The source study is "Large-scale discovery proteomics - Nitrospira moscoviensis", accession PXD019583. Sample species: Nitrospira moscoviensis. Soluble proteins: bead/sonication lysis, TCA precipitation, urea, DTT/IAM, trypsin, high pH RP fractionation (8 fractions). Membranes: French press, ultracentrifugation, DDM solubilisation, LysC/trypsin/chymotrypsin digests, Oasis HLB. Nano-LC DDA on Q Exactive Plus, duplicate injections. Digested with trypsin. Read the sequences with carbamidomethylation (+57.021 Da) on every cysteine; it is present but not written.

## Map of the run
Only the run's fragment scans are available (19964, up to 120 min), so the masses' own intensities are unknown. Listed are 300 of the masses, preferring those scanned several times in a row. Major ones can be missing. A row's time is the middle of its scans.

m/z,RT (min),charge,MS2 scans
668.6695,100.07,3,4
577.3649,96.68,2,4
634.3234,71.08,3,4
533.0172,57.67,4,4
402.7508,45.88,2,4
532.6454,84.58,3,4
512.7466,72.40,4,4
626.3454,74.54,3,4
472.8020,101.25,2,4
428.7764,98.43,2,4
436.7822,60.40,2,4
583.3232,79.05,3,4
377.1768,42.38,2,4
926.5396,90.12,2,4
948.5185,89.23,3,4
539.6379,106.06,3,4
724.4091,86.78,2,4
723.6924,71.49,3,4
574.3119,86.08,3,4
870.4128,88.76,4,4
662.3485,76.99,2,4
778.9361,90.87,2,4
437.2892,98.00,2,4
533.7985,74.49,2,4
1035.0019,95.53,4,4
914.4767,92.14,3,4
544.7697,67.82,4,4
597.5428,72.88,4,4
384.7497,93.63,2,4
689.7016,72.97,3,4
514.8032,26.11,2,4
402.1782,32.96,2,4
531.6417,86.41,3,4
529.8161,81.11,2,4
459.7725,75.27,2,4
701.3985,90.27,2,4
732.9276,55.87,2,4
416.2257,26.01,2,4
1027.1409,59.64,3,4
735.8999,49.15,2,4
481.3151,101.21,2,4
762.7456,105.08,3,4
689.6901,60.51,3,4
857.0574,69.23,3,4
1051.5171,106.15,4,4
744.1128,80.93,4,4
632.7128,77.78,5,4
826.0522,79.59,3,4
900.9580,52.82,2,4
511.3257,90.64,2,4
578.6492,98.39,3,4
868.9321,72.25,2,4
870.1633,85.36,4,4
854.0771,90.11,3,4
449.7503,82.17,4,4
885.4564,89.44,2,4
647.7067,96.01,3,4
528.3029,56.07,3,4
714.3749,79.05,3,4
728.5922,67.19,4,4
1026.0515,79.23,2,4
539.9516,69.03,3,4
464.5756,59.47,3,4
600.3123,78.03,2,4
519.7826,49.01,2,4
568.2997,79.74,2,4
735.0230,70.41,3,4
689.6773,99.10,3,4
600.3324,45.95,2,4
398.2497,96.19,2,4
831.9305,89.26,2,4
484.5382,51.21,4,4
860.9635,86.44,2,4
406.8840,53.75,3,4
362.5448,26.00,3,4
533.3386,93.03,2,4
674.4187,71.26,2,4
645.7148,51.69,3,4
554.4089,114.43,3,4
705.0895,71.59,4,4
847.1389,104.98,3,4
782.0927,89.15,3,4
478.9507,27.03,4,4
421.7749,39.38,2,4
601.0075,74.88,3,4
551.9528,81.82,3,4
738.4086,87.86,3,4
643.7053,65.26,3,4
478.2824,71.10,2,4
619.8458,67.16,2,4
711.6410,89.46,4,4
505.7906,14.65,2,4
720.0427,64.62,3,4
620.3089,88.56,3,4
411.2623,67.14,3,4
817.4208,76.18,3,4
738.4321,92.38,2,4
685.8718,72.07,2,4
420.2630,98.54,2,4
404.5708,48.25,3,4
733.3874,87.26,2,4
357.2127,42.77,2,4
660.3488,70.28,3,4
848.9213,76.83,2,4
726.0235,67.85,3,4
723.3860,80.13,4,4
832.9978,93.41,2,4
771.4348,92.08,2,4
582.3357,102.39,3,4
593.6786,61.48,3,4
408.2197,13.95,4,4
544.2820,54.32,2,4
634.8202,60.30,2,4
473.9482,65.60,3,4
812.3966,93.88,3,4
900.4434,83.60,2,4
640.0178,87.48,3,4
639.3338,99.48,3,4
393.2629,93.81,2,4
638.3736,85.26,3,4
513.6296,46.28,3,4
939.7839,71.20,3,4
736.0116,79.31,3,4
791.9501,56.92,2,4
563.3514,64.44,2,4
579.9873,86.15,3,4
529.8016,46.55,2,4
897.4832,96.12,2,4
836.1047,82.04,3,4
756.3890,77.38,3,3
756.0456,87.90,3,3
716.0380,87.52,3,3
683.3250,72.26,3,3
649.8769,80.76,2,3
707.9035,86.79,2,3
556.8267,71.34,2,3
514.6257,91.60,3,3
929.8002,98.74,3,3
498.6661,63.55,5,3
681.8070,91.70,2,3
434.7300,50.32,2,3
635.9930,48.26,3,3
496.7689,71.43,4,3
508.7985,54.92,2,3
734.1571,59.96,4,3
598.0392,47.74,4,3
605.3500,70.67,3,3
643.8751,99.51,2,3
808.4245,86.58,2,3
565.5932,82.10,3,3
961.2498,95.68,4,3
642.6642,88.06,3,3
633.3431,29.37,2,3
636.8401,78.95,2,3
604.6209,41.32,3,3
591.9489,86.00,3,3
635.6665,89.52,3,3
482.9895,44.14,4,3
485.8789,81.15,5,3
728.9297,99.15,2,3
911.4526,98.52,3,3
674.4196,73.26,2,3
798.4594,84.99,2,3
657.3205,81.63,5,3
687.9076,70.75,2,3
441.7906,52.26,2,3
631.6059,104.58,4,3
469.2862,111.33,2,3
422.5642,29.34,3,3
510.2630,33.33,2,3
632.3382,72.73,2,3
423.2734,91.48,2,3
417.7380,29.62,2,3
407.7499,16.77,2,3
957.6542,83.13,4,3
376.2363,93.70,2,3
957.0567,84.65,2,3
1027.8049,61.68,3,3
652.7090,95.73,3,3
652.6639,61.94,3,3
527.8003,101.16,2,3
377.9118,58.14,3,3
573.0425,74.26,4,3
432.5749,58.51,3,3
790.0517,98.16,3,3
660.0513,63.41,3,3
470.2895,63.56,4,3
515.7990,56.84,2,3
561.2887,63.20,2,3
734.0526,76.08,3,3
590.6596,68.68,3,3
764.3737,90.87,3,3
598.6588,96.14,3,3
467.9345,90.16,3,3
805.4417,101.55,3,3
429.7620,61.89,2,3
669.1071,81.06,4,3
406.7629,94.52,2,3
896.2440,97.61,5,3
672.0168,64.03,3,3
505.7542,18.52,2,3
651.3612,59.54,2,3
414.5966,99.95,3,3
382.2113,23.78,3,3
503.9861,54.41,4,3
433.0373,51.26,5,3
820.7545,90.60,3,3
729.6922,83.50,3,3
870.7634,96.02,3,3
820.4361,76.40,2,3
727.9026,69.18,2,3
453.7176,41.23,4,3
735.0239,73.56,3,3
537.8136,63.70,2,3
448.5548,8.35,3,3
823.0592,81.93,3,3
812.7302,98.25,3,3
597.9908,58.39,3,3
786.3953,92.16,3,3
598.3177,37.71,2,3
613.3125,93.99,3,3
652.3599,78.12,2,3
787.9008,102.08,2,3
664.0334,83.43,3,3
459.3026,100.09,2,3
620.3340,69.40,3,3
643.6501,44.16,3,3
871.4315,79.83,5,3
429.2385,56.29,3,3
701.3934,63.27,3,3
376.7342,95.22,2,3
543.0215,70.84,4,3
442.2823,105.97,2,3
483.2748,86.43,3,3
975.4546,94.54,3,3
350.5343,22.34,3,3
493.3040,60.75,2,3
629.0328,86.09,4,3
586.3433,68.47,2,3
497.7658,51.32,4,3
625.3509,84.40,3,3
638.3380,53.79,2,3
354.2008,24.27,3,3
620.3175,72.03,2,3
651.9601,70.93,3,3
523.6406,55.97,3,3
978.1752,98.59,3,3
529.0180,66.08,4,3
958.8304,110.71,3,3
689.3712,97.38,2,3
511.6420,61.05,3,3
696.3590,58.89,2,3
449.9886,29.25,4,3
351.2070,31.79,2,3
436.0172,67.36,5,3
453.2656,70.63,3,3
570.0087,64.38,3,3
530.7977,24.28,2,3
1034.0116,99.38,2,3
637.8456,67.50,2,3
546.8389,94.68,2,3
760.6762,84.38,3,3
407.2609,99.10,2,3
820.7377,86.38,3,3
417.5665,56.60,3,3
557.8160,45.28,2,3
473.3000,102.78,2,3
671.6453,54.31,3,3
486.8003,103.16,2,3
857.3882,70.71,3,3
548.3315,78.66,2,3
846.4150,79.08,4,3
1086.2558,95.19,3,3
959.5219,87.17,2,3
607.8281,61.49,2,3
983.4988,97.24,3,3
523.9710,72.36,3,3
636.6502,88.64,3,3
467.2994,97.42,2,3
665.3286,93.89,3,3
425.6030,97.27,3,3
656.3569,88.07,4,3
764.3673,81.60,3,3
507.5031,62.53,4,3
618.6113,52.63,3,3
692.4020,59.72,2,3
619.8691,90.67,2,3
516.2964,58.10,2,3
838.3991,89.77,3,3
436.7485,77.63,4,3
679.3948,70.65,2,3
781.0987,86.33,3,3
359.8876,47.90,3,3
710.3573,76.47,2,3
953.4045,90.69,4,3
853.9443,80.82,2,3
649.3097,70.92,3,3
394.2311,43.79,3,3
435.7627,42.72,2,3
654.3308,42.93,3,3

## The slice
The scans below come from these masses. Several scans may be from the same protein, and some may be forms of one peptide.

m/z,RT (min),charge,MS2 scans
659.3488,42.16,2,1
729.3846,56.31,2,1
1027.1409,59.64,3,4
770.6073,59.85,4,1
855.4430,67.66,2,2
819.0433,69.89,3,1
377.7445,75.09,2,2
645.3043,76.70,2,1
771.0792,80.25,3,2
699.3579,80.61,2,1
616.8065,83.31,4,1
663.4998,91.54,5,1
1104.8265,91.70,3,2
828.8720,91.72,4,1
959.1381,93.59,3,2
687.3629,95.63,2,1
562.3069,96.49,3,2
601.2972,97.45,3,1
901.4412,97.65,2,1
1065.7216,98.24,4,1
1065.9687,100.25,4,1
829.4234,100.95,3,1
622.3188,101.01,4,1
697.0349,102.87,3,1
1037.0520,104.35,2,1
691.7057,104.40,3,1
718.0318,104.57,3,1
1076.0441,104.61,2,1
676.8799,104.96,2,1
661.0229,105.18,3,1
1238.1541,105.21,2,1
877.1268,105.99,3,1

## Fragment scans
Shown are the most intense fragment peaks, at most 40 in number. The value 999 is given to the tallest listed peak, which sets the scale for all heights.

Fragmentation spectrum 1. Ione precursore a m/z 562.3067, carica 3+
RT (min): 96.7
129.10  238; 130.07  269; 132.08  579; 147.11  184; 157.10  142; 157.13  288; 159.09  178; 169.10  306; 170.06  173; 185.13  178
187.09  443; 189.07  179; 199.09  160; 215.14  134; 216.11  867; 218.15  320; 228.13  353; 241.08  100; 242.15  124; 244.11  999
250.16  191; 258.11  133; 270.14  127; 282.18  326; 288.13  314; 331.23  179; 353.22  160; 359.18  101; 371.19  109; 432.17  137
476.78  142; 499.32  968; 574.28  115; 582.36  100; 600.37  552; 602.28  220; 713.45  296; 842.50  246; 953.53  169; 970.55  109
Match: GWMGVAIQEITPALAK
Certainty: firm, 99%
Protein: Putative periplasmic serine endoprotease DegP-like (htrA, A0A0K2GGK4)
Fragment matches:
  129.10 y1-H2O
  147.11 y1
  157.10 int(GV)
  157.13 int(AI-CO)
  159.09 imm W
  169.10 int(PA)
  185.13 int(AI)
  189.07 int(MG)
  215.14 int(IT)
  216.11 a2
  218.15 y2
  228.13 int(GVA)
  242.15 int(IQ)
  244.11 b2
  250.16 y5 2+
  258.11 int(QE)
  270.14 int(TPA)
  282.18 int(PAL)
  288.13 int(MGV)
  331.23 y3
  353.22 int(PALA)
  359.18 int(MGVA)
  371.19 int(IQE)
  432.17 b4
  476.78 y9-H2O 2+
  499.32 y5
  574.28 a6
  582.36 y6-H2O
  600.37 y6
  602.28 b6
  713.45 y7
  842.50 y8
  953.53 y9-NH3
  970.55 y9

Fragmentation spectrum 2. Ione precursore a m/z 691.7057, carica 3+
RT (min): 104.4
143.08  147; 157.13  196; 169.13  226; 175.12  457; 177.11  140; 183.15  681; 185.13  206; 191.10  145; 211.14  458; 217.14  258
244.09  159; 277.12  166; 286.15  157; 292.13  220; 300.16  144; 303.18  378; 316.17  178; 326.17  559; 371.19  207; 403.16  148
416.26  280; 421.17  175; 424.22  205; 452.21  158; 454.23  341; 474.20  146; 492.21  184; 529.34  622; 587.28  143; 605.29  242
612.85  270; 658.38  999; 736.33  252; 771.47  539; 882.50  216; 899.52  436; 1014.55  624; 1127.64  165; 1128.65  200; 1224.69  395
Match: SGFEALMLPLDQLELLQR
Certainty: firm, 99%
Protein: Nuclear transport factor 2 family protein (NITMOv2_4187, A0A0K2GIX1)
Fragment matches:
  157.13 int(AL-CO)
  175.12 y1
  183.15 int(LP-CO)
  185.13 int(AL)
  211.14 int(LP)
  244.09 int(DQ)
  277.12 int(FE)
  286.15 y2-NH3
  292.13 b3
  303.18 y2
  316.17 int(ALM)
  326.17 int(PLD)
  371.19 int(QLE)
  403.16 b4-H2O
  416.26 y3
  421.17 b4
  454.23 int(PLDQ)
  474.20 b5-H2O
  492.21 b5
  529.34 y4
  587.28 b6-H2O
  605.29 b6
  612.85 y10 2+
  658.38 y5
  736.33 b7
  771.47 y6
  882.50 y7-NH3
  899.52 y7
  1014.55 y8
  1127.64 y9
  1128.65 y9 13C
  1224.69 y10

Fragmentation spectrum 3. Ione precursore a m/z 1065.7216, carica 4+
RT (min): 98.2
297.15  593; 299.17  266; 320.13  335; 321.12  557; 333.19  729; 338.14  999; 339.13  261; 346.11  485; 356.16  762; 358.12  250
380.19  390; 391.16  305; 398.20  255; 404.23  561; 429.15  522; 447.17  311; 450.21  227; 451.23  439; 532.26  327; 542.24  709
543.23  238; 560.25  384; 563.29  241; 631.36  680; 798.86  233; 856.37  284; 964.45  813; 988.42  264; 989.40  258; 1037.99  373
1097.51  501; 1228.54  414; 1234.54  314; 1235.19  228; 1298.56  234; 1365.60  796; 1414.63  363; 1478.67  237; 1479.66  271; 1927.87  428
Match: ANCTLPGAATGCSTANTFENFFPTNHIHMGYMDVQAWK
Certainty: good, 90%
Protein: Alginate export domain-containing protein (NITMOv2_4425, A0A0K2GIM6)
Fragment matches:
  297.15 int(PGAA)
  299.17 int(VQA)
  333.19 y2
  346.11 b3
  391.16 int(FEN)
  398.20 int(PGAAT)
  404.23 y3
  429.15 b4-H2O
  447.17 b4
  450.21 int(PTNH)
  542.24 b5-H2O
  560.25 b5
  563.29 int(PTNHI)
  631.36 y5
  964.45 y16 2+
  1037.99 y17 2+
  1097.51 y9
  1228.54 y10
  1365.60 y11
  1478.67 y12
  1479.66 y12 13C
  1927.87 y16

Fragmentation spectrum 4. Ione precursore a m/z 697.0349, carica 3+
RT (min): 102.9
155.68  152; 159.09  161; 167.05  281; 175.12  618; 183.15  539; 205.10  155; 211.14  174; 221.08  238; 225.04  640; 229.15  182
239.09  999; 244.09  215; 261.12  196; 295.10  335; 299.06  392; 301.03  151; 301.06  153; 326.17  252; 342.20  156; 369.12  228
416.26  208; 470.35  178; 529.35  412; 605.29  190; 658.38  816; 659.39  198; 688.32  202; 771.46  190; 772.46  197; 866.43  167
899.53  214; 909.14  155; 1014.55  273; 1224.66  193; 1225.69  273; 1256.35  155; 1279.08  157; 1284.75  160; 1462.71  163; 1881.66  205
Against scan 2, the neutral mass is about 15.99 Da heavier. Recurring here: that scan's b6, y1, y3, y4, y5, y6, y7 and y8.
Match: SGFEALM[Oxidation]LPLDQLELLQR
Certainty: good, 90%
Protein: Nuclear transport factor 2 family protein (NITMOv2_4187, A0A0K2GIX1)
Fragment matches:
  175.12 y1
  326.17 int(PLD)
  416.26 y3
  529.35 y4
  605.29 b6
  658.38 y5
  688.32 b7-CH4SO
  771.46 y6
  899.53 y7
  1014.55 y8

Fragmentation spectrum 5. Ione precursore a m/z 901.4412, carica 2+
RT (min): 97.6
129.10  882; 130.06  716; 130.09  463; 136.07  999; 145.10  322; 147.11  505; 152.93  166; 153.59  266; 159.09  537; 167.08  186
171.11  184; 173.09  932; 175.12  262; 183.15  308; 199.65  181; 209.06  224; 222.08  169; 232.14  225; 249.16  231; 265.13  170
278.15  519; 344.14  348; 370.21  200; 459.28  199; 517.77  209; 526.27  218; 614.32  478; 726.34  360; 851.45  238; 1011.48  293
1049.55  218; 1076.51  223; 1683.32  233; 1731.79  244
Match: TAVEDFKWVAETFMK
Certainty: good, 90%
Protein: Sulfopyruvate decarboxylase, alpha subunit (comD, A0A0K2G8W0)
Fragment matches:
  129.10 y1-H2O
  130.09 y1-NH3
  145.10 a2
  147.11 y1
  159.09 imm W
  173.09 b2
  278.15 y2
  344.14 int(VED)
  526.27 y4
  726.34 y6
  1011.48 y8

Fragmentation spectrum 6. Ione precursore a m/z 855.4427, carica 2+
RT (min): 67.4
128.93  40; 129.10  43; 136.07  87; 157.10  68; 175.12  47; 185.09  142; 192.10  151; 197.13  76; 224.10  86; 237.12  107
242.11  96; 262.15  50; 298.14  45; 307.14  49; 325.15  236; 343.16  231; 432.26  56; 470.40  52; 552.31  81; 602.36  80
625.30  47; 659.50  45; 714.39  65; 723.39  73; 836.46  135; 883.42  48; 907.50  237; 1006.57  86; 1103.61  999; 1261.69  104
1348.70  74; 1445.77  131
Match: YTPSGTPVASFGLAVSR
Certainty: firm, 99%
Protein: Single-stranded DNA-binding protein (ssb, A0A0K2G806)
Fragment matches:
  136.07 imm Y
  157.10 int(PS-CO)
  175.12 y1
  185.09 int(PS)
  197.13 int(PV)
  224.10 int(PSG-H2O)
  237.12 a2
  242.11 int(PSG)
  262.15 y2
  343.16 int(TPSG)
  432.26 y4
  552.31 y11 2+
  602.36 y6
  714.39 y15-H2O 2+
  723.39 y15 2+
  836.46 y8
  907.50 y9
  1006.57 y10
  1103.61 y11
  1261.69 y13
  1445.77 y15

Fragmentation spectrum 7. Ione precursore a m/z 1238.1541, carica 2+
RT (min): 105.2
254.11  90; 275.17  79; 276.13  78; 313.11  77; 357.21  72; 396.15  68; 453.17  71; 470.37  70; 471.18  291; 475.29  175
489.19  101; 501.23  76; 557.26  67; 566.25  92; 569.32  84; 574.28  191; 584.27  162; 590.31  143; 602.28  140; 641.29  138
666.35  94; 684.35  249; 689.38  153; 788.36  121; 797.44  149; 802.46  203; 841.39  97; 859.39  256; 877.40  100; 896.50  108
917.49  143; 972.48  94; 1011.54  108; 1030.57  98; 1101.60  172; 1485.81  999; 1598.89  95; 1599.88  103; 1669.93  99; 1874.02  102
Match: TGGSEGIGFAIPSSIALDIVDSLQK
Certainty: firm, 99%
Protein: Putative periplasmic serine endoprotease DegP-like (htrA, A0A0K2GGK4)
Fragment matches:
  275.17 y2
  276.13 int(GFA)
  471.18 b6-H2O
  475.29 y4
  489.19 b6
  574.28 a7
  584.27 b7-H2O
  590.31 y5
  602.28 b7
  641.29 b8-H2O
  689.38 y6
  788.36 b9-H2O
  802.46 y7
  859.39 b10-H2O
  877.40 b10
  917.49 y8
  972.48 b11-H2O
  1030.57 y9
  1101.60 y10
  1485.81 y14
  1598.89 y15
  1599.88 y15 13C
  1669.93 y16
  1874.02 y18

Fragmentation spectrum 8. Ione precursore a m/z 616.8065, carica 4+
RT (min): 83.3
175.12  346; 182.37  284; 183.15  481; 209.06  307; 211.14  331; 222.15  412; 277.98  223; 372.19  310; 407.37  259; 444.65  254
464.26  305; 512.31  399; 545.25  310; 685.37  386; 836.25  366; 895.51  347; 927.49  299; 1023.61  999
Match: unidentified

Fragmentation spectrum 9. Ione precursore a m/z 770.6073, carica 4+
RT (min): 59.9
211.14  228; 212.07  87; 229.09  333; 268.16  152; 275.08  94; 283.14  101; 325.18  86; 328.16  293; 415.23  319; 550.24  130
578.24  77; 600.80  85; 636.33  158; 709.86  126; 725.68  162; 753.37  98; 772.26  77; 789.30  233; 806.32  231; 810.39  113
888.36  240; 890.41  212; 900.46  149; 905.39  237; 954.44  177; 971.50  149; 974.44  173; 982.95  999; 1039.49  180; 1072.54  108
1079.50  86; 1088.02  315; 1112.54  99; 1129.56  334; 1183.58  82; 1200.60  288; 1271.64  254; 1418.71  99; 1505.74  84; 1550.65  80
Match: NNVCFGGGVPIGGACNSFAAGTATNRNPGNK
Certainty: firm, 99%
Protein: Alginate export domain-containing protein (NITMOv2_4425, A0A0K2GIM6)
Fragment matches:
  211.14 int(PI)
  212.07 b2-NH3
  229.09 b2
  268.16 int(PIG)
  275.08 int(CN)
  325.18 int(PIGG)
  328.16 b3
  415.23 y4
  600.80 y12 2+
  636.33 y13 2+
  709.86 y14 2+
  725.68 y22 3+
  753.37 y15 2+
  789.30 b8-NH3
  806.32 b8
  810.39 y16 2+
  888.36 b9-NH3
  890.41 y17 2+
  900.46 y8
  905.39 b9
  954.44 y19 2+
  971.50 y9
  974.44 y20-NH3 2+
  982.95 y20 2+
  1039.49 y21 2+
  1072.54 y10
  1079.50 y22-NH3 2+
  1088.02 y22 2+
  1112.54 y11-NH3
  1129.56 y11
  1183.58 y12-NH3
  1200.60 y12
  1271.64 y13
  1418.71 y14
  1505.74 y15

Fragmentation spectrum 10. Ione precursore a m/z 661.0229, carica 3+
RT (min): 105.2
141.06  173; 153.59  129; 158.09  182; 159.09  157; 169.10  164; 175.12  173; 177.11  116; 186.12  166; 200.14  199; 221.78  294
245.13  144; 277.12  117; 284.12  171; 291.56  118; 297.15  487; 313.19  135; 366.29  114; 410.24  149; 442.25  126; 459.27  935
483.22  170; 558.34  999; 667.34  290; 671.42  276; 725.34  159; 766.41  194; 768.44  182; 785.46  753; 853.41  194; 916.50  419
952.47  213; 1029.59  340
Match: ADPAQLEQVLMNLVVNAR
Certainty: firm, 99%
Protein: histidine kinase (NITMOv2_0153, A0A0K2G6M1)
Fragment matches:
  158.09 y1-NH3
  169.10 int(PA)
  175.12 y1
  245.13 int(LM)
  284.12 b3
  297.15 int(PAQ)
  313.19 int(AQL)
  410.24 int(PAQL)
  442.25 y4-NH3
  459.27 y4
  483.22 b5
  558.34 y5
  667.34 int(PAQLEQ)
  671.42 y6
  725.34 b7
  768.44 y7-NH3
  785.46 y7
  853.41 b8
  916.50 y8
  952.47 b9
  1029.59 y9

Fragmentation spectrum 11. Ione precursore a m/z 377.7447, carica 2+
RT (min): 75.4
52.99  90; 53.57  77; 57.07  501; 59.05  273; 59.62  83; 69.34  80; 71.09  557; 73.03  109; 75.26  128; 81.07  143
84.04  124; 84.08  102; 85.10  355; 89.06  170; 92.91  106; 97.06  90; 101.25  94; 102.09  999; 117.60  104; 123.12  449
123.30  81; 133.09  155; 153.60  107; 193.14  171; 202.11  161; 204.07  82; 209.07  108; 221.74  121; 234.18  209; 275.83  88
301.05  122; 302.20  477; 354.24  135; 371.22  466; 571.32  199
Match: no peptide assigned

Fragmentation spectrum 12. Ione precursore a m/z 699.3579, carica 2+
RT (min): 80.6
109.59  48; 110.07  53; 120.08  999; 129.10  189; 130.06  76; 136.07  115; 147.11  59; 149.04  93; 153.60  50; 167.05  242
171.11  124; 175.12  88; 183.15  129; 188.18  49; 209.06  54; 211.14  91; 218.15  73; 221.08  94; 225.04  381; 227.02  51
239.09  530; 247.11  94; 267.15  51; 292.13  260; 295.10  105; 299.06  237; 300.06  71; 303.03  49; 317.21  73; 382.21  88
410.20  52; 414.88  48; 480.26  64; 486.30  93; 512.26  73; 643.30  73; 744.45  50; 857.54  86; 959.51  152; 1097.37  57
Match: SGFFPLTEAMVAK
Certainty: good, 90%
Protein: Phosphate ABC transporter, periplasmic phosphate-binding protein (pstS, A0A0K2GC49)
Fragment matches:
  120.08 imm F
  129.10 y1-H2O
  147.11 y1
  218.15 y2
  292.13 b3
  317.21 y3
  480.26 y9 2+
  959.51 y9

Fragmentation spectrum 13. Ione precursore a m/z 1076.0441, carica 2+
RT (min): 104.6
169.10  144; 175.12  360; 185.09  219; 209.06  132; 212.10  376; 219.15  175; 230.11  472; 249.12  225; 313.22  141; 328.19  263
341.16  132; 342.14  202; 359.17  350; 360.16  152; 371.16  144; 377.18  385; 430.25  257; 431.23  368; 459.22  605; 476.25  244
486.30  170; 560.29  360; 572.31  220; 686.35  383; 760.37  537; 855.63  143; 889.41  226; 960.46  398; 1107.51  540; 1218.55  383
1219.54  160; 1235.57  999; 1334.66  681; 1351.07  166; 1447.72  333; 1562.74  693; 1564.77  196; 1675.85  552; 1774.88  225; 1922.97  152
Match: QTFVLDLVQFAEAEQWAR
Certainty: firm, 99%
Protein: Uncharacterized protein (NITMOv2_2441, A0A0K2GDA6)
Fragment matches:
  175.12 y1
  212.10 b2-H2O
  230.11 b2
  249.12 int(TF)
  328.19 int(VLD)
  359.17 b3-H2O
  360.16 b3-NH3
  377.18 b3
  459.22 b4-NH3
  476.25 b4
  560.29 y4
  572.31 b5-NH3
  686.35 b6-H2O
  760.37 y6
  889.41 y7
  960.46 y8
  1107.51 y9
  1218.55 y10-NH3
  1235.57 y10
  1334.66 y11
  1447.72 y12
  1562.74 y13
  1675.85 y14
  1774.88 y15

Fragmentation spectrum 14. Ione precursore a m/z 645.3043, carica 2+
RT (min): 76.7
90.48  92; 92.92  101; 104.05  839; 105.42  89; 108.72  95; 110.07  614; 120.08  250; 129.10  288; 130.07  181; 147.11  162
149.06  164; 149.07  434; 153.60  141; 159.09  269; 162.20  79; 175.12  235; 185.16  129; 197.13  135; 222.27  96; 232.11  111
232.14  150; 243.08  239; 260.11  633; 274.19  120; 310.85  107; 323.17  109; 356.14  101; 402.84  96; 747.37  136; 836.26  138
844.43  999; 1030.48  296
Match: MQWPSWEIGR
Certainty: firm, 99%
Protein: Zinc metalloprotease (NITMOv2_0527, A0A0K2G7N7)
Fragment matches:
  104.05 imm M
  159.09 imm W
  175.12 y1
  232.11 a2
  232.14 y2
  243.08 b2-NH3
  260.11 b2
  747.37 y6
  844.43 y7

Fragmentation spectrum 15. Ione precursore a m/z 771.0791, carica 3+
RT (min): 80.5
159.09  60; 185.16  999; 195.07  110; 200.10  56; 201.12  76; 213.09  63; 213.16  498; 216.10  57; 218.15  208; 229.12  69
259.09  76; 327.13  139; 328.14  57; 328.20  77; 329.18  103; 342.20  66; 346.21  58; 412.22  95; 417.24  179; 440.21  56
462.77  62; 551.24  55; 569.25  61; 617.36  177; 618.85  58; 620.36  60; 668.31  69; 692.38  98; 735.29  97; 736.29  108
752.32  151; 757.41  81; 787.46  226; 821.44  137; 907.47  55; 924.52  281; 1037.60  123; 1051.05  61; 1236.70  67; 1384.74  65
Match: LVETGGLEEFAQLHGITVAQAK
Certainty: firm, 99%
Protein: Uncharacterized protein (NITMOv2_2441, A0A0K2GDA6)
Fragment matches:
  185.16 a2
  200.10 int(AQ)
  201.12 y2-NH3
  213.16 b2
  216.10 int(TGG)
  218.15 y2
  229.12 int(VE)
  259.09 int(EE)
  328.20 y3-H2O
  329.18 y3-NH3
  342.20 b3
  346.21 y3
  417.24 y4
  617.36 y6
  618.85 y12 2+
  692.38 y13 2+
  787.46 y8
  821.44 y15 2+
  924.52 y9
  1037.60 y10
  1236.70 y12

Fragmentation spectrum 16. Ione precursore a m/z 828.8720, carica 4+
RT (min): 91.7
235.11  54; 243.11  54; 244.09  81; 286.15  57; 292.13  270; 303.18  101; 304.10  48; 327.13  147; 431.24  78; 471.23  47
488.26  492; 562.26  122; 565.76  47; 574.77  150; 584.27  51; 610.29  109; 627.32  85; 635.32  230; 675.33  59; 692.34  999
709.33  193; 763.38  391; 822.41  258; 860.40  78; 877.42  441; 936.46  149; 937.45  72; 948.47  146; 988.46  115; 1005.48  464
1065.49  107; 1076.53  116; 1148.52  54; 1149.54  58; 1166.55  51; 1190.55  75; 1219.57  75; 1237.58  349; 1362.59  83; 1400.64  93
Match: KGNFDFINETAYQFGSMGDNAGANAGFGQQR
Certainty: firm, 99%
Protein: Alginate export domain-containing protein (NITMOv2_4425, A0A0K2GIM6)
Fragment matches:
  235.11 int(AY)
  243.11 int(NAG)
  244.09 int(NE)
  286.15 y2-NH3
  292.13 int(YQ)
  303.18 y2
  304.10 int(MGD)
  431.24 y3
  471.23 y4-NH3
  488.26 y4
  562.26 b5
  574.77 b10-H2O 2+
  610.29 b11-H2O 2+
  635.32 y5
  692.34 y6
  709.33 b6
  763.38 y7
  822.41 b7
  860.40 y8-NH3
  877.42 y8
  936.46 b8
  948.47 y9
  988.46 y10-NH3
  1005.48 y10
  1065.49 b9
  1076.53 y11
  1148.52 b10-H2O
  1149.54 b10-H2O 13C
  1166.55 b10
  1190.55 y12
  1219.57 b11-H2O
  1237.58 b11
  1400.64 b12

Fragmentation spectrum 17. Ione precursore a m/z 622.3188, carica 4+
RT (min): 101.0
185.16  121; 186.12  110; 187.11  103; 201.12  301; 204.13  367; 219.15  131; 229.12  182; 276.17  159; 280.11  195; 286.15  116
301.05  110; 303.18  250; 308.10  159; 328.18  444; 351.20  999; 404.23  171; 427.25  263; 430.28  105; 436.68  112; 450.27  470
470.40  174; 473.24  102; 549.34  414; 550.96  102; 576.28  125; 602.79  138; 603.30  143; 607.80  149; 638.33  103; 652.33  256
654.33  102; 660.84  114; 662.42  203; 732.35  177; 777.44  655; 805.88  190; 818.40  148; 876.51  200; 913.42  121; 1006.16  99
Match: FKQGDELKEEVCFVDIVVFGK
Certainty: firm, 99%
Protein: Single-stranded DNA-binding protein (ssb, A0A0K2G806)
Fragment matches:
  186.12 y2-H2O
  187.11 y2-NH3
  201.12 int(EV-CO)
  204.13 y2
  229.12 int(EV)
  276.17 b2
  280.11 int(CF-CO)
  308.10 int(CF)
  328.18 int(VDI)
  351.20 y3
  404.23 b3
  427.25 int(VDIV)
  450.27 y4
  549.34 y5
  576.28 b5
  602.79 b10 2+
  652.33 b11 2+
  662.42 y6
  732.35 b12 2+
  777.44 y7
  805.88 b13 2+
  818.40 b7
  876.51 y8

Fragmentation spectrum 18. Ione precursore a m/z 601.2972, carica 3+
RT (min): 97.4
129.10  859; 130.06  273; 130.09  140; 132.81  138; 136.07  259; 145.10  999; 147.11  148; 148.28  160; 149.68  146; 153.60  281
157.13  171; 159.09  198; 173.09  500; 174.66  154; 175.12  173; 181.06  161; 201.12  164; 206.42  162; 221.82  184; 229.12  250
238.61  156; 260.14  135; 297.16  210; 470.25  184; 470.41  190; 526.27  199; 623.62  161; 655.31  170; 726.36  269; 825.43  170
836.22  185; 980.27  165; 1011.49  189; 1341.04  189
Same neutral mass as scan 5, in a different charge state and at about the same time. Shared peaks include scan 5's b2, y1, y4 and y8.
Match: TAVEDFKWVAETFMK
Certainty: firm, 99%
Protein: Sulfopyruvate decarboxylase, alpha subunit (comD, A0A0K2G8W0)
Fragment matches:
  129.10 y1-H2O
  130.09 y1-NH3
  145.10 a2
  147.11 y1
  159.09 imm W
  173.09 b2
  260.14 y2-H2O
  526.27 y4
  655.31 y5
  726.36 y6
  825.43 y7
  1011.49 y8

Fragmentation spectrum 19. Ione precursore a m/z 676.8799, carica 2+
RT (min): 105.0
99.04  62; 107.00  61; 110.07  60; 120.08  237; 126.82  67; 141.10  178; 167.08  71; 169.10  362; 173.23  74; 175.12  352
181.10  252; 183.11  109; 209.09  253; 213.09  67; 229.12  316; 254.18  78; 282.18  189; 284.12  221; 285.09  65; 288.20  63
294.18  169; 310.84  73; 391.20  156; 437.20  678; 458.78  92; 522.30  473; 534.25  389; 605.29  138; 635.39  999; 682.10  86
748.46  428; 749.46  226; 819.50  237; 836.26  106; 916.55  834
Match: [Gln->pyro-Glu]-QPIDPAILSFLR
Certainty: firm, 99%
Protein: Phosphate ABC transporter, periplasmic phosphate-binding protein (pstS, A0A0K2GC49)
Fragment matches:
  120.08 imm F
  141.10 int(PA-CO)
  169.10 int(PA)
  175.12 y1
  181.10 a2
  209.09 b2
  229.12 int(ID)
  282.18 int(PAI)
  284.12 int(DPA)
  288.20 y2
  294.18 a3
  437.20 b4
  458.78 y8 2+
  522.30 y4
  534.25 b5
  605.29 b6
  635.39 y5
  748.46 y6
  819.50 y7
  916.55 y8

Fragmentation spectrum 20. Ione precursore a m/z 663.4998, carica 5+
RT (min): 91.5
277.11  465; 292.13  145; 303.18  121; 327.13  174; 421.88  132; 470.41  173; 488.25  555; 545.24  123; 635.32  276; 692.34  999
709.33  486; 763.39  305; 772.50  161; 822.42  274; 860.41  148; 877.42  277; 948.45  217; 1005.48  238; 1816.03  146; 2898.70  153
Match: KGNFDFINETAYQFGSMGDNAGANAGFGQQR via the M+1 peak
Certainty: good, 85%
Protein: Alginate export domain-containing protein (NITMOv2_4425, A0A0K2GIM6)
Fragment matches:
  292.13 int(YQ)
  303.18 y2
  488.25 y4
  545.24 b5-NH3
  635.32 y5
  692.34 y6
  709.33 b6
  763.39 y7
  822.42 b7
  860.41 y8-NH3
  877.42 y8
  948.45 y9
  1005.48 y10

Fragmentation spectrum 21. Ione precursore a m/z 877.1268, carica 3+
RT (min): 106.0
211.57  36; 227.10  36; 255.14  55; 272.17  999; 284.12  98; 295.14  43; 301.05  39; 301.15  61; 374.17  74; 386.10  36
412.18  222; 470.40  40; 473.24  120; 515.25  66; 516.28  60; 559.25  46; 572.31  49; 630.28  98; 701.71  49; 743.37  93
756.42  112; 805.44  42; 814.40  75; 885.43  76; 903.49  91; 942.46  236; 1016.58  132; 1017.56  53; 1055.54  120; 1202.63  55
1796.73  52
Match: APEFVVLFLPGEQFLGAALDQDPR
Certainty: firm, 99%
Protein: Putative DNA recombination protein RmuC (NITMOv2_0415, A0A0K2G795)
Fragment matches:
  227.10 int(PE)
  255.14 y2-NH3
  272.17 y2
  284.12 int(PGE)
  374.17 int(PEF)
  412.18 int(PGEQ)
  473.24 int(PEFV)
  515.25 y4
  559.25 int(PGEQF)
  630.28 y5
  743.37 y6
  756.42 b7
  814.40 y7
  885.43 y8
  903.49 b8
  942.46 y9
  1016.58 b9
  1055.54 y10

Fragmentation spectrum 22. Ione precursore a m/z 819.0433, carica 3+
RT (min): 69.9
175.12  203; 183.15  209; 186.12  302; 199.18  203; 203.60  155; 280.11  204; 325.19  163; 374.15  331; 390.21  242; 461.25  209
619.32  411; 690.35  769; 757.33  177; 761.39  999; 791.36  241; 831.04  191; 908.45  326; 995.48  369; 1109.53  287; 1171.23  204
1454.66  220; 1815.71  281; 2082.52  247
Match: NVCFGGGVPIGGACNSFAAGTATNR
Certainty: firm, 99%
Protein: Alginate export domain-containing protein (NITMOv2_4425, A0A0K2GIM6)
Fragment matches:
  175.12 y1
  186.12 a2
  325.19 int(PIGG)
  374.15 b3
  390.21 y3
  461.25 y4
  619.32 y6
  690.35 y7
  761.39 y8
  791.36 b8
  908.45 y9
  995.48 y10
  1109.53 y11
  1454.66 y15

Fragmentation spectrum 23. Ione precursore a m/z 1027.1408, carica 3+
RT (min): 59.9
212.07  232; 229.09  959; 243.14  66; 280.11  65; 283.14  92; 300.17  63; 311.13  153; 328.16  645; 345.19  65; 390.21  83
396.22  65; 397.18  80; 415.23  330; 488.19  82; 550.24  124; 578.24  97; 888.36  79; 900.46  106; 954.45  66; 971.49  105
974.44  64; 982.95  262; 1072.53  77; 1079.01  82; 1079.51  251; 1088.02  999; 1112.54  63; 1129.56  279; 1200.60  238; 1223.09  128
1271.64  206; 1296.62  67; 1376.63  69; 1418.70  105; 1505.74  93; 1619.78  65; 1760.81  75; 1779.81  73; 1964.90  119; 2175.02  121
The same neutral mass as scan 9, at another charge and at about the same time. Recurring here: that scan's y11, y12, y13, y14, y15, y19 2+, y20 2+ and y22 2+.
Match: NNVCFGGGVPIGGACNSFAAGTATNRNPGNK
Certainty: firm, 99%
Protein: Alginate export domain-containing protein (NITMOv2_4425, A0A0K2GIM6)
Fragment matches:
  212.07 b2-NH3
  229.09 b2
  243.14 y2-H2O
  300.17 a3
  311.13 b3-NH3
  328.16 b3
  396.22 int(PIGGA)
  415.23 y4
  488.19 b4
  888.36 b9-NH3
  900.46 y8
  954.45 y19 2+
  971.49 y9
  974.44 y20-NH3 2+
  982.95 y20 2+
  1072.53 y10
  1079.01 y22-H2O 2+
  1079.51 y22-NH3 2+
  1088.02 y22 2+
  1112.54 y11-NH3
  1129.56 y11
  1200.60 y12
  1223.09 y26 2+
  1271.64 y13
  1296.62 y27 2+
  1376.63 y28 2+
  1418.70 y14
  1505.74 y15
  1619.78 y16
  1779.81 y17
  1964.90 y20
  2175.02 y22

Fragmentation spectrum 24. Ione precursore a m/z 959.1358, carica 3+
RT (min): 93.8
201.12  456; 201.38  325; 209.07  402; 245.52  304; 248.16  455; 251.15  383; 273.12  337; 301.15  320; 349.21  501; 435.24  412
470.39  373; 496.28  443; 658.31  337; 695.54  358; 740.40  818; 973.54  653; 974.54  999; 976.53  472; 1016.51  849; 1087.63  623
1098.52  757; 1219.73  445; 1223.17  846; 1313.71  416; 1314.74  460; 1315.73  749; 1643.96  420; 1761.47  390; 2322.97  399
Match: LSVSDTGHGMLPDVQAHIFEPFFTTK via the M+1 peak
Certainty: fair, 65%
Next best: LSVSDTGHGMLPDVQ[Deamidated]AHIFEPFFTTK (speculative, 20%)
The extra dalton could be deamidation or an isotope peak.
Protein: histidine kinase (NITMOv2_0153, A0A0K2G6M1)
Fragment matches (first sequence):
  201.12 b2
  248.16 y2
  349.21 y3
  496.28 y4
  740.40 y6
  1016.51 y8
  1098.52 b11

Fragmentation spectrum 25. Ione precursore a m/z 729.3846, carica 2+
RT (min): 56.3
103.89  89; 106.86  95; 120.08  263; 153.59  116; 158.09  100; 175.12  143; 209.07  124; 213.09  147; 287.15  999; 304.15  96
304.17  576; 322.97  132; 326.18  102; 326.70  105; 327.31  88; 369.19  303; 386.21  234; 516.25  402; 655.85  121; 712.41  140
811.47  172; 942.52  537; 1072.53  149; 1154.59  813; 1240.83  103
Match: FRPDMVVNLPGGR
Certainty: firm, 99%
Protein: Putative DNA recombination protein RmuC (NITMOv2_0415, A0A0K2G795)
Fragment matches:
  120.08 imm F
  158.09 y1-NH3
  175.12 y1
  213.09 int(PD)
  287.15 b2-NH3
  304.17 b2
  369.19 y4-NH3
  386.21 y4
  516.25 b4
  655.85 y12 2+
  712.41 y7
  811.47 y8
  942.52 y9
  1154.59 y11

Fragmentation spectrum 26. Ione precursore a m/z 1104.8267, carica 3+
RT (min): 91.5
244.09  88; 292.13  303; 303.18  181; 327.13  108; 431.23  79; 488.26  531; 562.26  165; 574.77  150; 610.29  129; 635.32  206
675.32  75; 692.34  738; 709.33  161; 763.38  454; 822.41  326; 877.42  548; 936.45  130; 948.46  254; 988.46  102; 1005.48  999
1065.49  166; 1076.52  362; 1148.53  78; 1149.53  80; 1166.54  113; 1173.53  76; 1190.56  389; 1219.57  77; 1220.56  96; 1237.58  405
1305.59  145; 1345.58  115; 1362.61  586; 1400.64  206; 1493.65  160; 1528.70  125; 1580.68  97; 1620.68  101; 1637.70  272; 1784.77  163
Same neutral mass as scan 16, at another charge and at about the same time. Recurring here: that scan's y5, y6, y7, y8, y9, y10, y11 and y12.
Match: KGNFDFINETAYQFGSMGDNAGANAGFGQQR
Certainty: firm, 99%
Protein: Alginate export domain-containing protein (NITMOv2_4425, A0A0K2GIM6)
Fragment matches:
  244.09 int(NE)
  292.13 int(YQ)
  303.18 y2
  431.23 y3
  488.26 y4
  562.26 b5
  574.77 b10-H2O 2+
  610.29 b11-H2O 2+
  635.32 y5
  675.32 y6-NH3
  692.34 y6
  709.33 b6
  763.38 y7
  822.41 b7
  877.42 y8
  936.45 b8
  948.46 y9
  988.46 y10-NH3
  1005.48 y10
  1065.49 b9
  1076.52 y11
  1148.53 b10-H2O
  1149.53 b10-H2O 13C
  1166.54 b10
  1173.53 y12-NH3
  1190.56 y12
  1219.57 b11-H2O
  1220.56 b11-NH3
  1237.58 b11
  1305.59 y13
  1345.58 y14-NH3
  1362.61 y14
  1400.64 b12
  1493.65 y15
  1528.70 b13
  1580.68 y16
  1620.68 y17-NH3
  1637.70 y17
  1784.77 y18

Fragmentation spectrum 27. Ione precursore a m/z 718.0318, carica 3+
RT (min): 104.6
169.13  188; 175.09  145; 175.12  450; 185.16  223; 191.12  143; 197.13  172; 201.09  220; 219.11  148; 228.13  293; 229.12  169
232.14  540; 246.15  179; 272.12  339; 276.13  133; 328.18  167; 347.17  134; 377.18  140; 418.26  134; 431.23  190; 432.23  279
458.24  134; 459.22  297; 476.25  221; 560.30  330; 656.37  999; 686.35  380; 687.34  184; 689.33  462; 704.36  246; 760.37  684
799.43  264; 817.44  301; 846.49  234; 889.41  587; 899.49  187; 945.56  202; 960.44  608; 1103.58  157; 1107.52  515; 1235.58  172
Match: QTFVLDLVQFAEAEQWAR via the M+1 peak
Certainty: firm, 99%
Protein: Uncharacterized protein (NITMOv2_2441, A0A0K2GDA6)
Fragment matches:
  175.12 y1
  191.12 int(FA-CO)
  201.09 int(AE)
  219.11 int(FA)
  228.13 int(VQ)
  229.12 int(LD)
  246.15 y2
  272.12 int(AEA)
  276.13 int(QF)
  328.18 int(VLD)
  347.17 int(QFA)
  377.18 b3
  432.23 y3
  458.24 b4-H2O
  459.22 b4-NH3
  476.25 b4
  560.30 y4
  686.35 b6-H2O
  687.34 b6-NH3
  689.33 y5
  704.36 b6
  760.37 y6
  799.43 b7-H2O
  817.44 b7
  889.41 y7
  899.49 b8-NH3
  960.44 y8
  1107.52 y9
  1235.58 y10

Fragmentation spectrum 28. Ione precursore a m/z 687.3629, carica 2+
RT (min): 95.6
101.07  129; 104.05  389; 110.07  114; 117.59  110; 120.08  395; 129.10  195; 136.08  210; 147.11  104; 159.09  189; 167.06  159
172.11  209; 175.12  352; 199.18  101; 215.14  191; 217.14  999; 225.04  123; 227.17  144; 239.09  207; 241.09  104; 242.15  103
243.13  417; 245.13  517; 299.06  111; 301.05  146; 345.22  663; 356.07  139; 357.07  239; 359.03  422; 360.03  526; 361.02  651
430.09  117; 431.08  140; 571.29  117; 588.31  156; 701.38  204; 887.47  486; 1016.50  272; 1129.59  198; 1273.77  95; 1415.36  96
Match: MLLEWLQDGIR
Certainty: firm, 99%
Protein: Ribosomal protein L11 methyltransferase (prmA, A0A0K2G996)
Fragment matches:
  101.07 imm Q
  104.05 imm M
  159.09 imm W
  175.12 y1
  199.18 int(LL-CO)
  215.14 int(LE-CO)
  217.14 a2
  227.17 int(LL)
  242.15 int(LQ)
  243.13 int(LE)
  245.13 b2
  345.22 y3
  571.29 y5-NH3
  588.31 y5
  701.38 y6
  887.47 y7
  1016.50 y8
  1129.59 y9

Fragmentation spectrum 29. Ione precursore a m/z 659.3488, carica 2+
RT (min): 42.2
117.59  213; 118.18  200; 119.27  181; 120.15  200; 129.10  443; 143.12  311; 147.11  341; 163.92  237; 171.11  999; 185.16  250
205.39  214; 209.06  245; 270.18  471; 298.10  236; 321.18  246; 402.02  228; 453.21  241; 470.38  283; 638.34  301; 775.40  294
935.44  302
Match: VAVLCHGFLSSK
Certainty: firm, 99%
Protein: Peptidase S9 prolyl oligopeptidase catalytic domain-containing protein (NITMOv2_1083, A0A0K2G9I1)
Fragment matches:
  129.10 y1-H2O
  143.12 a2
  147.11 y1
  171.11 b2
  270.18 b3
  298.10 int(CH)
  321.18 y3
  638.34 y6
  775.40 y7
  935.44 y8

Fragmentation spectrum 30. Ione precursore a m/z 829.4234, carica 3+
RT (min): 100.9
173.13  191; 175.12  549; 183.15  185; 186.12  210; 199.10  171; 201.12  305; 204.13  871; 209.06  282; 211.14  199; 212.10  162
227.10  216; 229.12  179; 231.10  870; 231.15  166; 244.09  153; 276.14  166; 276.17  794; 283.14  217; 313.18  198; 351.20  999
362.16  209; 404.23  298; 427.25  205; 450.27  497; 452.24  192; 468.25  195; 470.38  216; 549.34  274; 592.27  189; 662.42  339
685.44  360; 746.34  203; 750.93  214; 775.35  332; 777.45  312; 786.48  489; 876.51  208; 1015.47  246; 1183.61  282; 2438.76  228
The same neutral mass as scan 17, at another charge and at about the same time. Shared peaks include scan 17's b3, y2, y3, y4, y5, y6, y7 and y8.
Match: FKQGDELKEEVCFVDIVVFGK
Certainty: firm, 99%
Protein: Single-stranded DNA-binding protein (ssb, A0A0K2G806)
Fragment matches:
  186.12 y2-H2O
  204.13 y2
  276.17 b2
  351.20 y3
  404.23 b3
  427.25 int(VDIV)
  450.27 y4
  549.34 y5
  662.42 y6
  777.45 y7
  876.51 y8
  1183.61 y10

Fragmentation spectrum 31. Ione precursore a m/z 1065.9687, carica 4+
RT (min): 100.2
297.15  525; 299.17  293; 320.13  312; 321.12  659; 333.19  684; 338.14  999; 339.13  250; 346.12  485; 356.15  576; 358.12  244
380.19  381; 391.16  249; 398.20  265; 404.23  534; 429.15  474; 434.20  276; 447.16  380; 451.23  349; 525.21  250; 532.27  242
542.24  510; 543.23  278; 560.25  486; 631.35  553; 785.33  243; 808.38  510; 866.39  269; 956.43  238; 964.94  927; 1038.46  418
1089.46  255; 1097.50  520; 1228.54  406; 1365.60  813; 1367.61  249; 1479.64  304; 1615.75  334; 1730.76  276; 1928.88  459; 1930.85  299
Relative to scan 3, this peptide measures about 0.99 Da heavier. Recurring here: that scan's b4, b5, y2, y3, y5, y9, y10 and y11. Moved by the same mass, divided by the ion's charge: that scan's y16 to 1928.88, y16 2+ to 964.94, y17 2+ to 1038.46.
Match: ANCTLPGAATGCSTANTFENFFPTN[Deamidated]HIHMGYMDVQAWK
Certainty: good, 90%
Protein: Alginate export domain-containing protein (NITMOv2_4425, A0A0K2GIM6)
Fragment matches:
  297.15 int(PGAA)
  299.17 int(VQA)
  333.19 y2
  346.12 b3
  391.16 int(FEN)
  398.20 int(PGAAT)
  404.23 y3
  429.15 b4-H2O
  434.20 int(ANTF)
  447.16 b4
  542.24 b5-H2O
  543.23 b5-NH3
  560.25 b5
  631.35 y5
  808.38 y13 2+
  956.43 y16-NH3 2+
  964.94 y16 2+
  1038.46 y17 2+
  1097.50 y9
  1228.54 y10
  1365.60 y11
  1615.75 y13
  1730.76 y14
  1928.88 y16

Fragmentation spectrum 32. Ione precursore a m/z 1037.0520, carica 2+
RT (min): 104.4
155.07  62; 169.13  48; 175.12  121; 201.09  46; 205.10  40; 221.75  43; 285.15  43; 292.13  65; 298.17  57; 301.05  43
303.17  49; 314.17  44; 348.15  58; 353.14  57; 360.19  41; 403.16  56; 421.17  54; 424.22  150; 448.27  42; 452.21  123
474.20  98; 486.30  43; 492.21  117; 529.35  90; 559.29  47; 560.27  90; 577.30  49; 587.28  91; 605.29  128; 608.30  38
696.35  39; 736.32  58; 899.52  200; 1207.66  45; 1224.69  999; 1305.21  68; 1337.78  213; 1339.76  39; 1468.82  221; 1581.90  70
The same neutral mass as scan 2, in a different charge state and at about the same time. Shared peaks include scan 2's b5, b6, b7, y1, y2, y4, y7 and y10.
Match: SGFEALMLPLDQLELLQR
Certainty: firm, 99%
Protein: Nuclear transport factor 2 family protein (NITMOv2_4187, A0A0K2GIX1)
Fragment matches:
  175.12 y1
  201.09 int(EA)
  205.10 int(GF)
  292.13 b3
  303.17 y2
  314.17 int(EAL)
  348.15 int(FEA)
  403.16 b4-H2O
  421.17 b4
  474.20 b5-H2O
  492.21 b5
  529.35 y4
  577.30 a6
  587.28 b6-H2O
  605.29 b6
  696.35 int(PLDQLE)
  736.32 b7
  899.52 y7
  1207.66 y10-NH3
  1224.69 y10
  1337.78 y11
  1468.82 y12
  1581.90 y13

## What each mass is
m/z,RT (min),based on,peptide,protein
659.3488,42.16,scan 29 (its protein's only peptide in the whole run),VAVLCHGFLSSK,Peptidase S9 prolyl oligopeptidase catalytic domain-containing protein (A0A0K2G9I1) (rests on one peptide)
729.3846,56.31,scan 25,FRPDMVVNLPGGR,Putative DNA recombination protein RmuC (A0A0K2G795)
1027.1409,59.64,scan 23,NNVCFGGGVPIGGACNSFAAGTATNRNPGNK,Alginate export domain-containing protein (A0A0K2GIM6)
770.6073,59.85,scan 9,NNVCFGGGVPIGGACNSFAAGTATNRNPGNK,Alginate export domain-containing protein (A0A0K2GIM6)
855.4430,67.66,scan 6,YTPSGTPVASFGLAVSR,ssb
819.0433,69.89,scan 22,NVCFGGGVPIGGACNSFAAGTATNR,Alginate export domain-containing protein (A0A0K2GIM6)
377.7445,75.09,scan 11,unlabelled,-
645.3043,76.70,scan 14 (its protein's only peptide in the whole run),MQWPSWEIGR,Zinc metalloprotease (A0A0K2G7N7) (rests on one peptide)
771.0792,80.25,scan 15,LVETGGLEEFAQLHGITVAQAK,Uncharacterized protein (A0A0K2GDA6)
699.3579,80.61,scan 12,SGFFPLTEAMVAK,pstS
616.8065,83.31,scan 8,unlabelled,-
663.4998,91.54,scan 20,KGNFDFINETAYQFGSMGDNAGANAGFGQQR via the M+1 peak,Alginate export domain-containing protein (A0A0K2GIM6)
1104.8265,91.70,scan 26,KGNFDFINETAYQFGSMGDNAGANAGFGQQR,Alginate export domain-containing protein (A0A0K2GIM6)
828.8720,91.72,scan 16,KGNFDFINETAYQFGSMGDNAGANAGFGQQR,Alginate export domain-containing protein (A0A0K2GIM6)
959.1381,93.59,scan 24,LSVSDTGHGMLPDVQAHIFEPFFTTK via the M+1 peak (uncertain),histidine kinase (A0A0K2G6M1)
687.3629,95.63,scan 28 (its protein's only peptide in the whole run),MLLEWLQDGIR,prmA (rests on one peptide)
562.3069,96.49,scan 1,GWMGVAIQEITPALAK,htrA
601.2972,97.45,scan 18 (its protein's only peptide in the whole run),TAVEDFKWVAETFMK,comD (rests on one peptide)
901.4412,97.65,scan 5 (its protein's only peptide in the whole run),TAVEDFKWVAETFMK,comD (rests on one peptide)
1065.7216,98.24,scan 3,ANCTLPGAATGCSTANTFENFFPTNHIHMGYMDVQAWK,Alginate export domain-containing protein (A0A0K2GIM6)
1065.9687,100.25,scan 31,ANCTLPGAATGCSTANTFENFFPTN[Deamidated]HIHMGYMDVQAWK,Alginate export domain-containing protein (A0A0K2GIM6)
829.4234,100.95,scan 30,FKQGDELKEEVCFVDIVVFGK,ssb
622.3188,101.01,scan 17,FKQGDELKEEVCFVDIVVFGK,ssb
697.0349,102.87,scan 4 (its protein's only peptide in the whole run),SGFEALM[Oxidation]LPLDQLELLQR,Nuclear transport factor 2 family protein (A0A0K2GIX1) (rests on one peptide)
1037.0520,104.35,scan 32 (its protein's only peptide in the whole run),SGFEALMLPLDQLELLQR,Nuclear transport factor 2 family protein (A0A0K2GIX1) (rests on one peptide)
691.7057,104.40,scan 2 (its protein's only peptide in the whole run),SGFEALMLPLDQLELLQR,Nuclear transport factor 2 family protein (A0A0K2GIX1) (rests on one peptide)
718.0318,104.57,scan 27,QTFVLDLVQFAEAEQWAR via the M+1 peak,Uncharacterized protein (A0A0K2GDA6)
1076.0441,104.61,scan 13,QTFVLDLVQFAEAEQWAR,Uncharacterized protein (A0A0K2GDA6)
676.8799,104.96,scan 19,[Gln->pyro-Glu]-QPIDPAILSFLR,pstS
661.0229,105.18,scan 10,ADPAQLEQVLMNLVVNAR,histidine kinase (A0A0K2G6M1)
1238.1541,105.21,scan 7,TGGSEGIGFAIPSSIALDIVDSLQK,htrA
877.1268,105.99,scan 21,APEFVVLFLPGEQFLGAALDQDPR,Putative DNA recombination protein RmuC (A0A0K2G795)

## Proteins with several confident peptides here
- Scans 1 and 7: 2 peptides of Putative periplasmic serine endoprotease DegP-like (htrA, A0A0K2GGK4). These scans cover residues 258-282 and 289-304 of its 504 residues.
- Scans 3, 9, 16, 20, 22, 23, 26 and 31: 4 peptides of Alginate export domain-containing protein (NITMOv2_4425, A0A0K2GIM6). These scans cover residues 91-121, 354-384 and 423-460 of its 568 residues.
- Scans 6, 17 and 30: 2 peptides of Single-stranded DNA-binding protein (ssb, A0A0K2G806). These scans cover residues 21-37 and 39-59 of its 136 residues.
- Scans 10 and 24: 2 peptides of histidine kinase (NITMOv2_0153, A0A0K2G6M1). These scans cover residues 259-276 and 313-338 of its 544 residues.
- Scans 12 and 19: 2 peptides of Phosphate ABC transporter, periplasmic phosphate-binding protein (pstS, A0A0K2GC49). These scans cover residues 314-325 and 339-351 of its 370 residues.
- Scans 13, 15 and 27: 2 peptides of Uncharacterized protein (NITMOv2_2441, A0A0K2GDA6). These scans cover residues 98-115 and 187-208 of its 284 residues.
- Scans 21 and 25: 2 peptides of Putative DNA recombination protein RmuC (NITMOv2_0415, A0A0K2G795). These scans cover residues 254-266 and 321-344 of its 465 residues.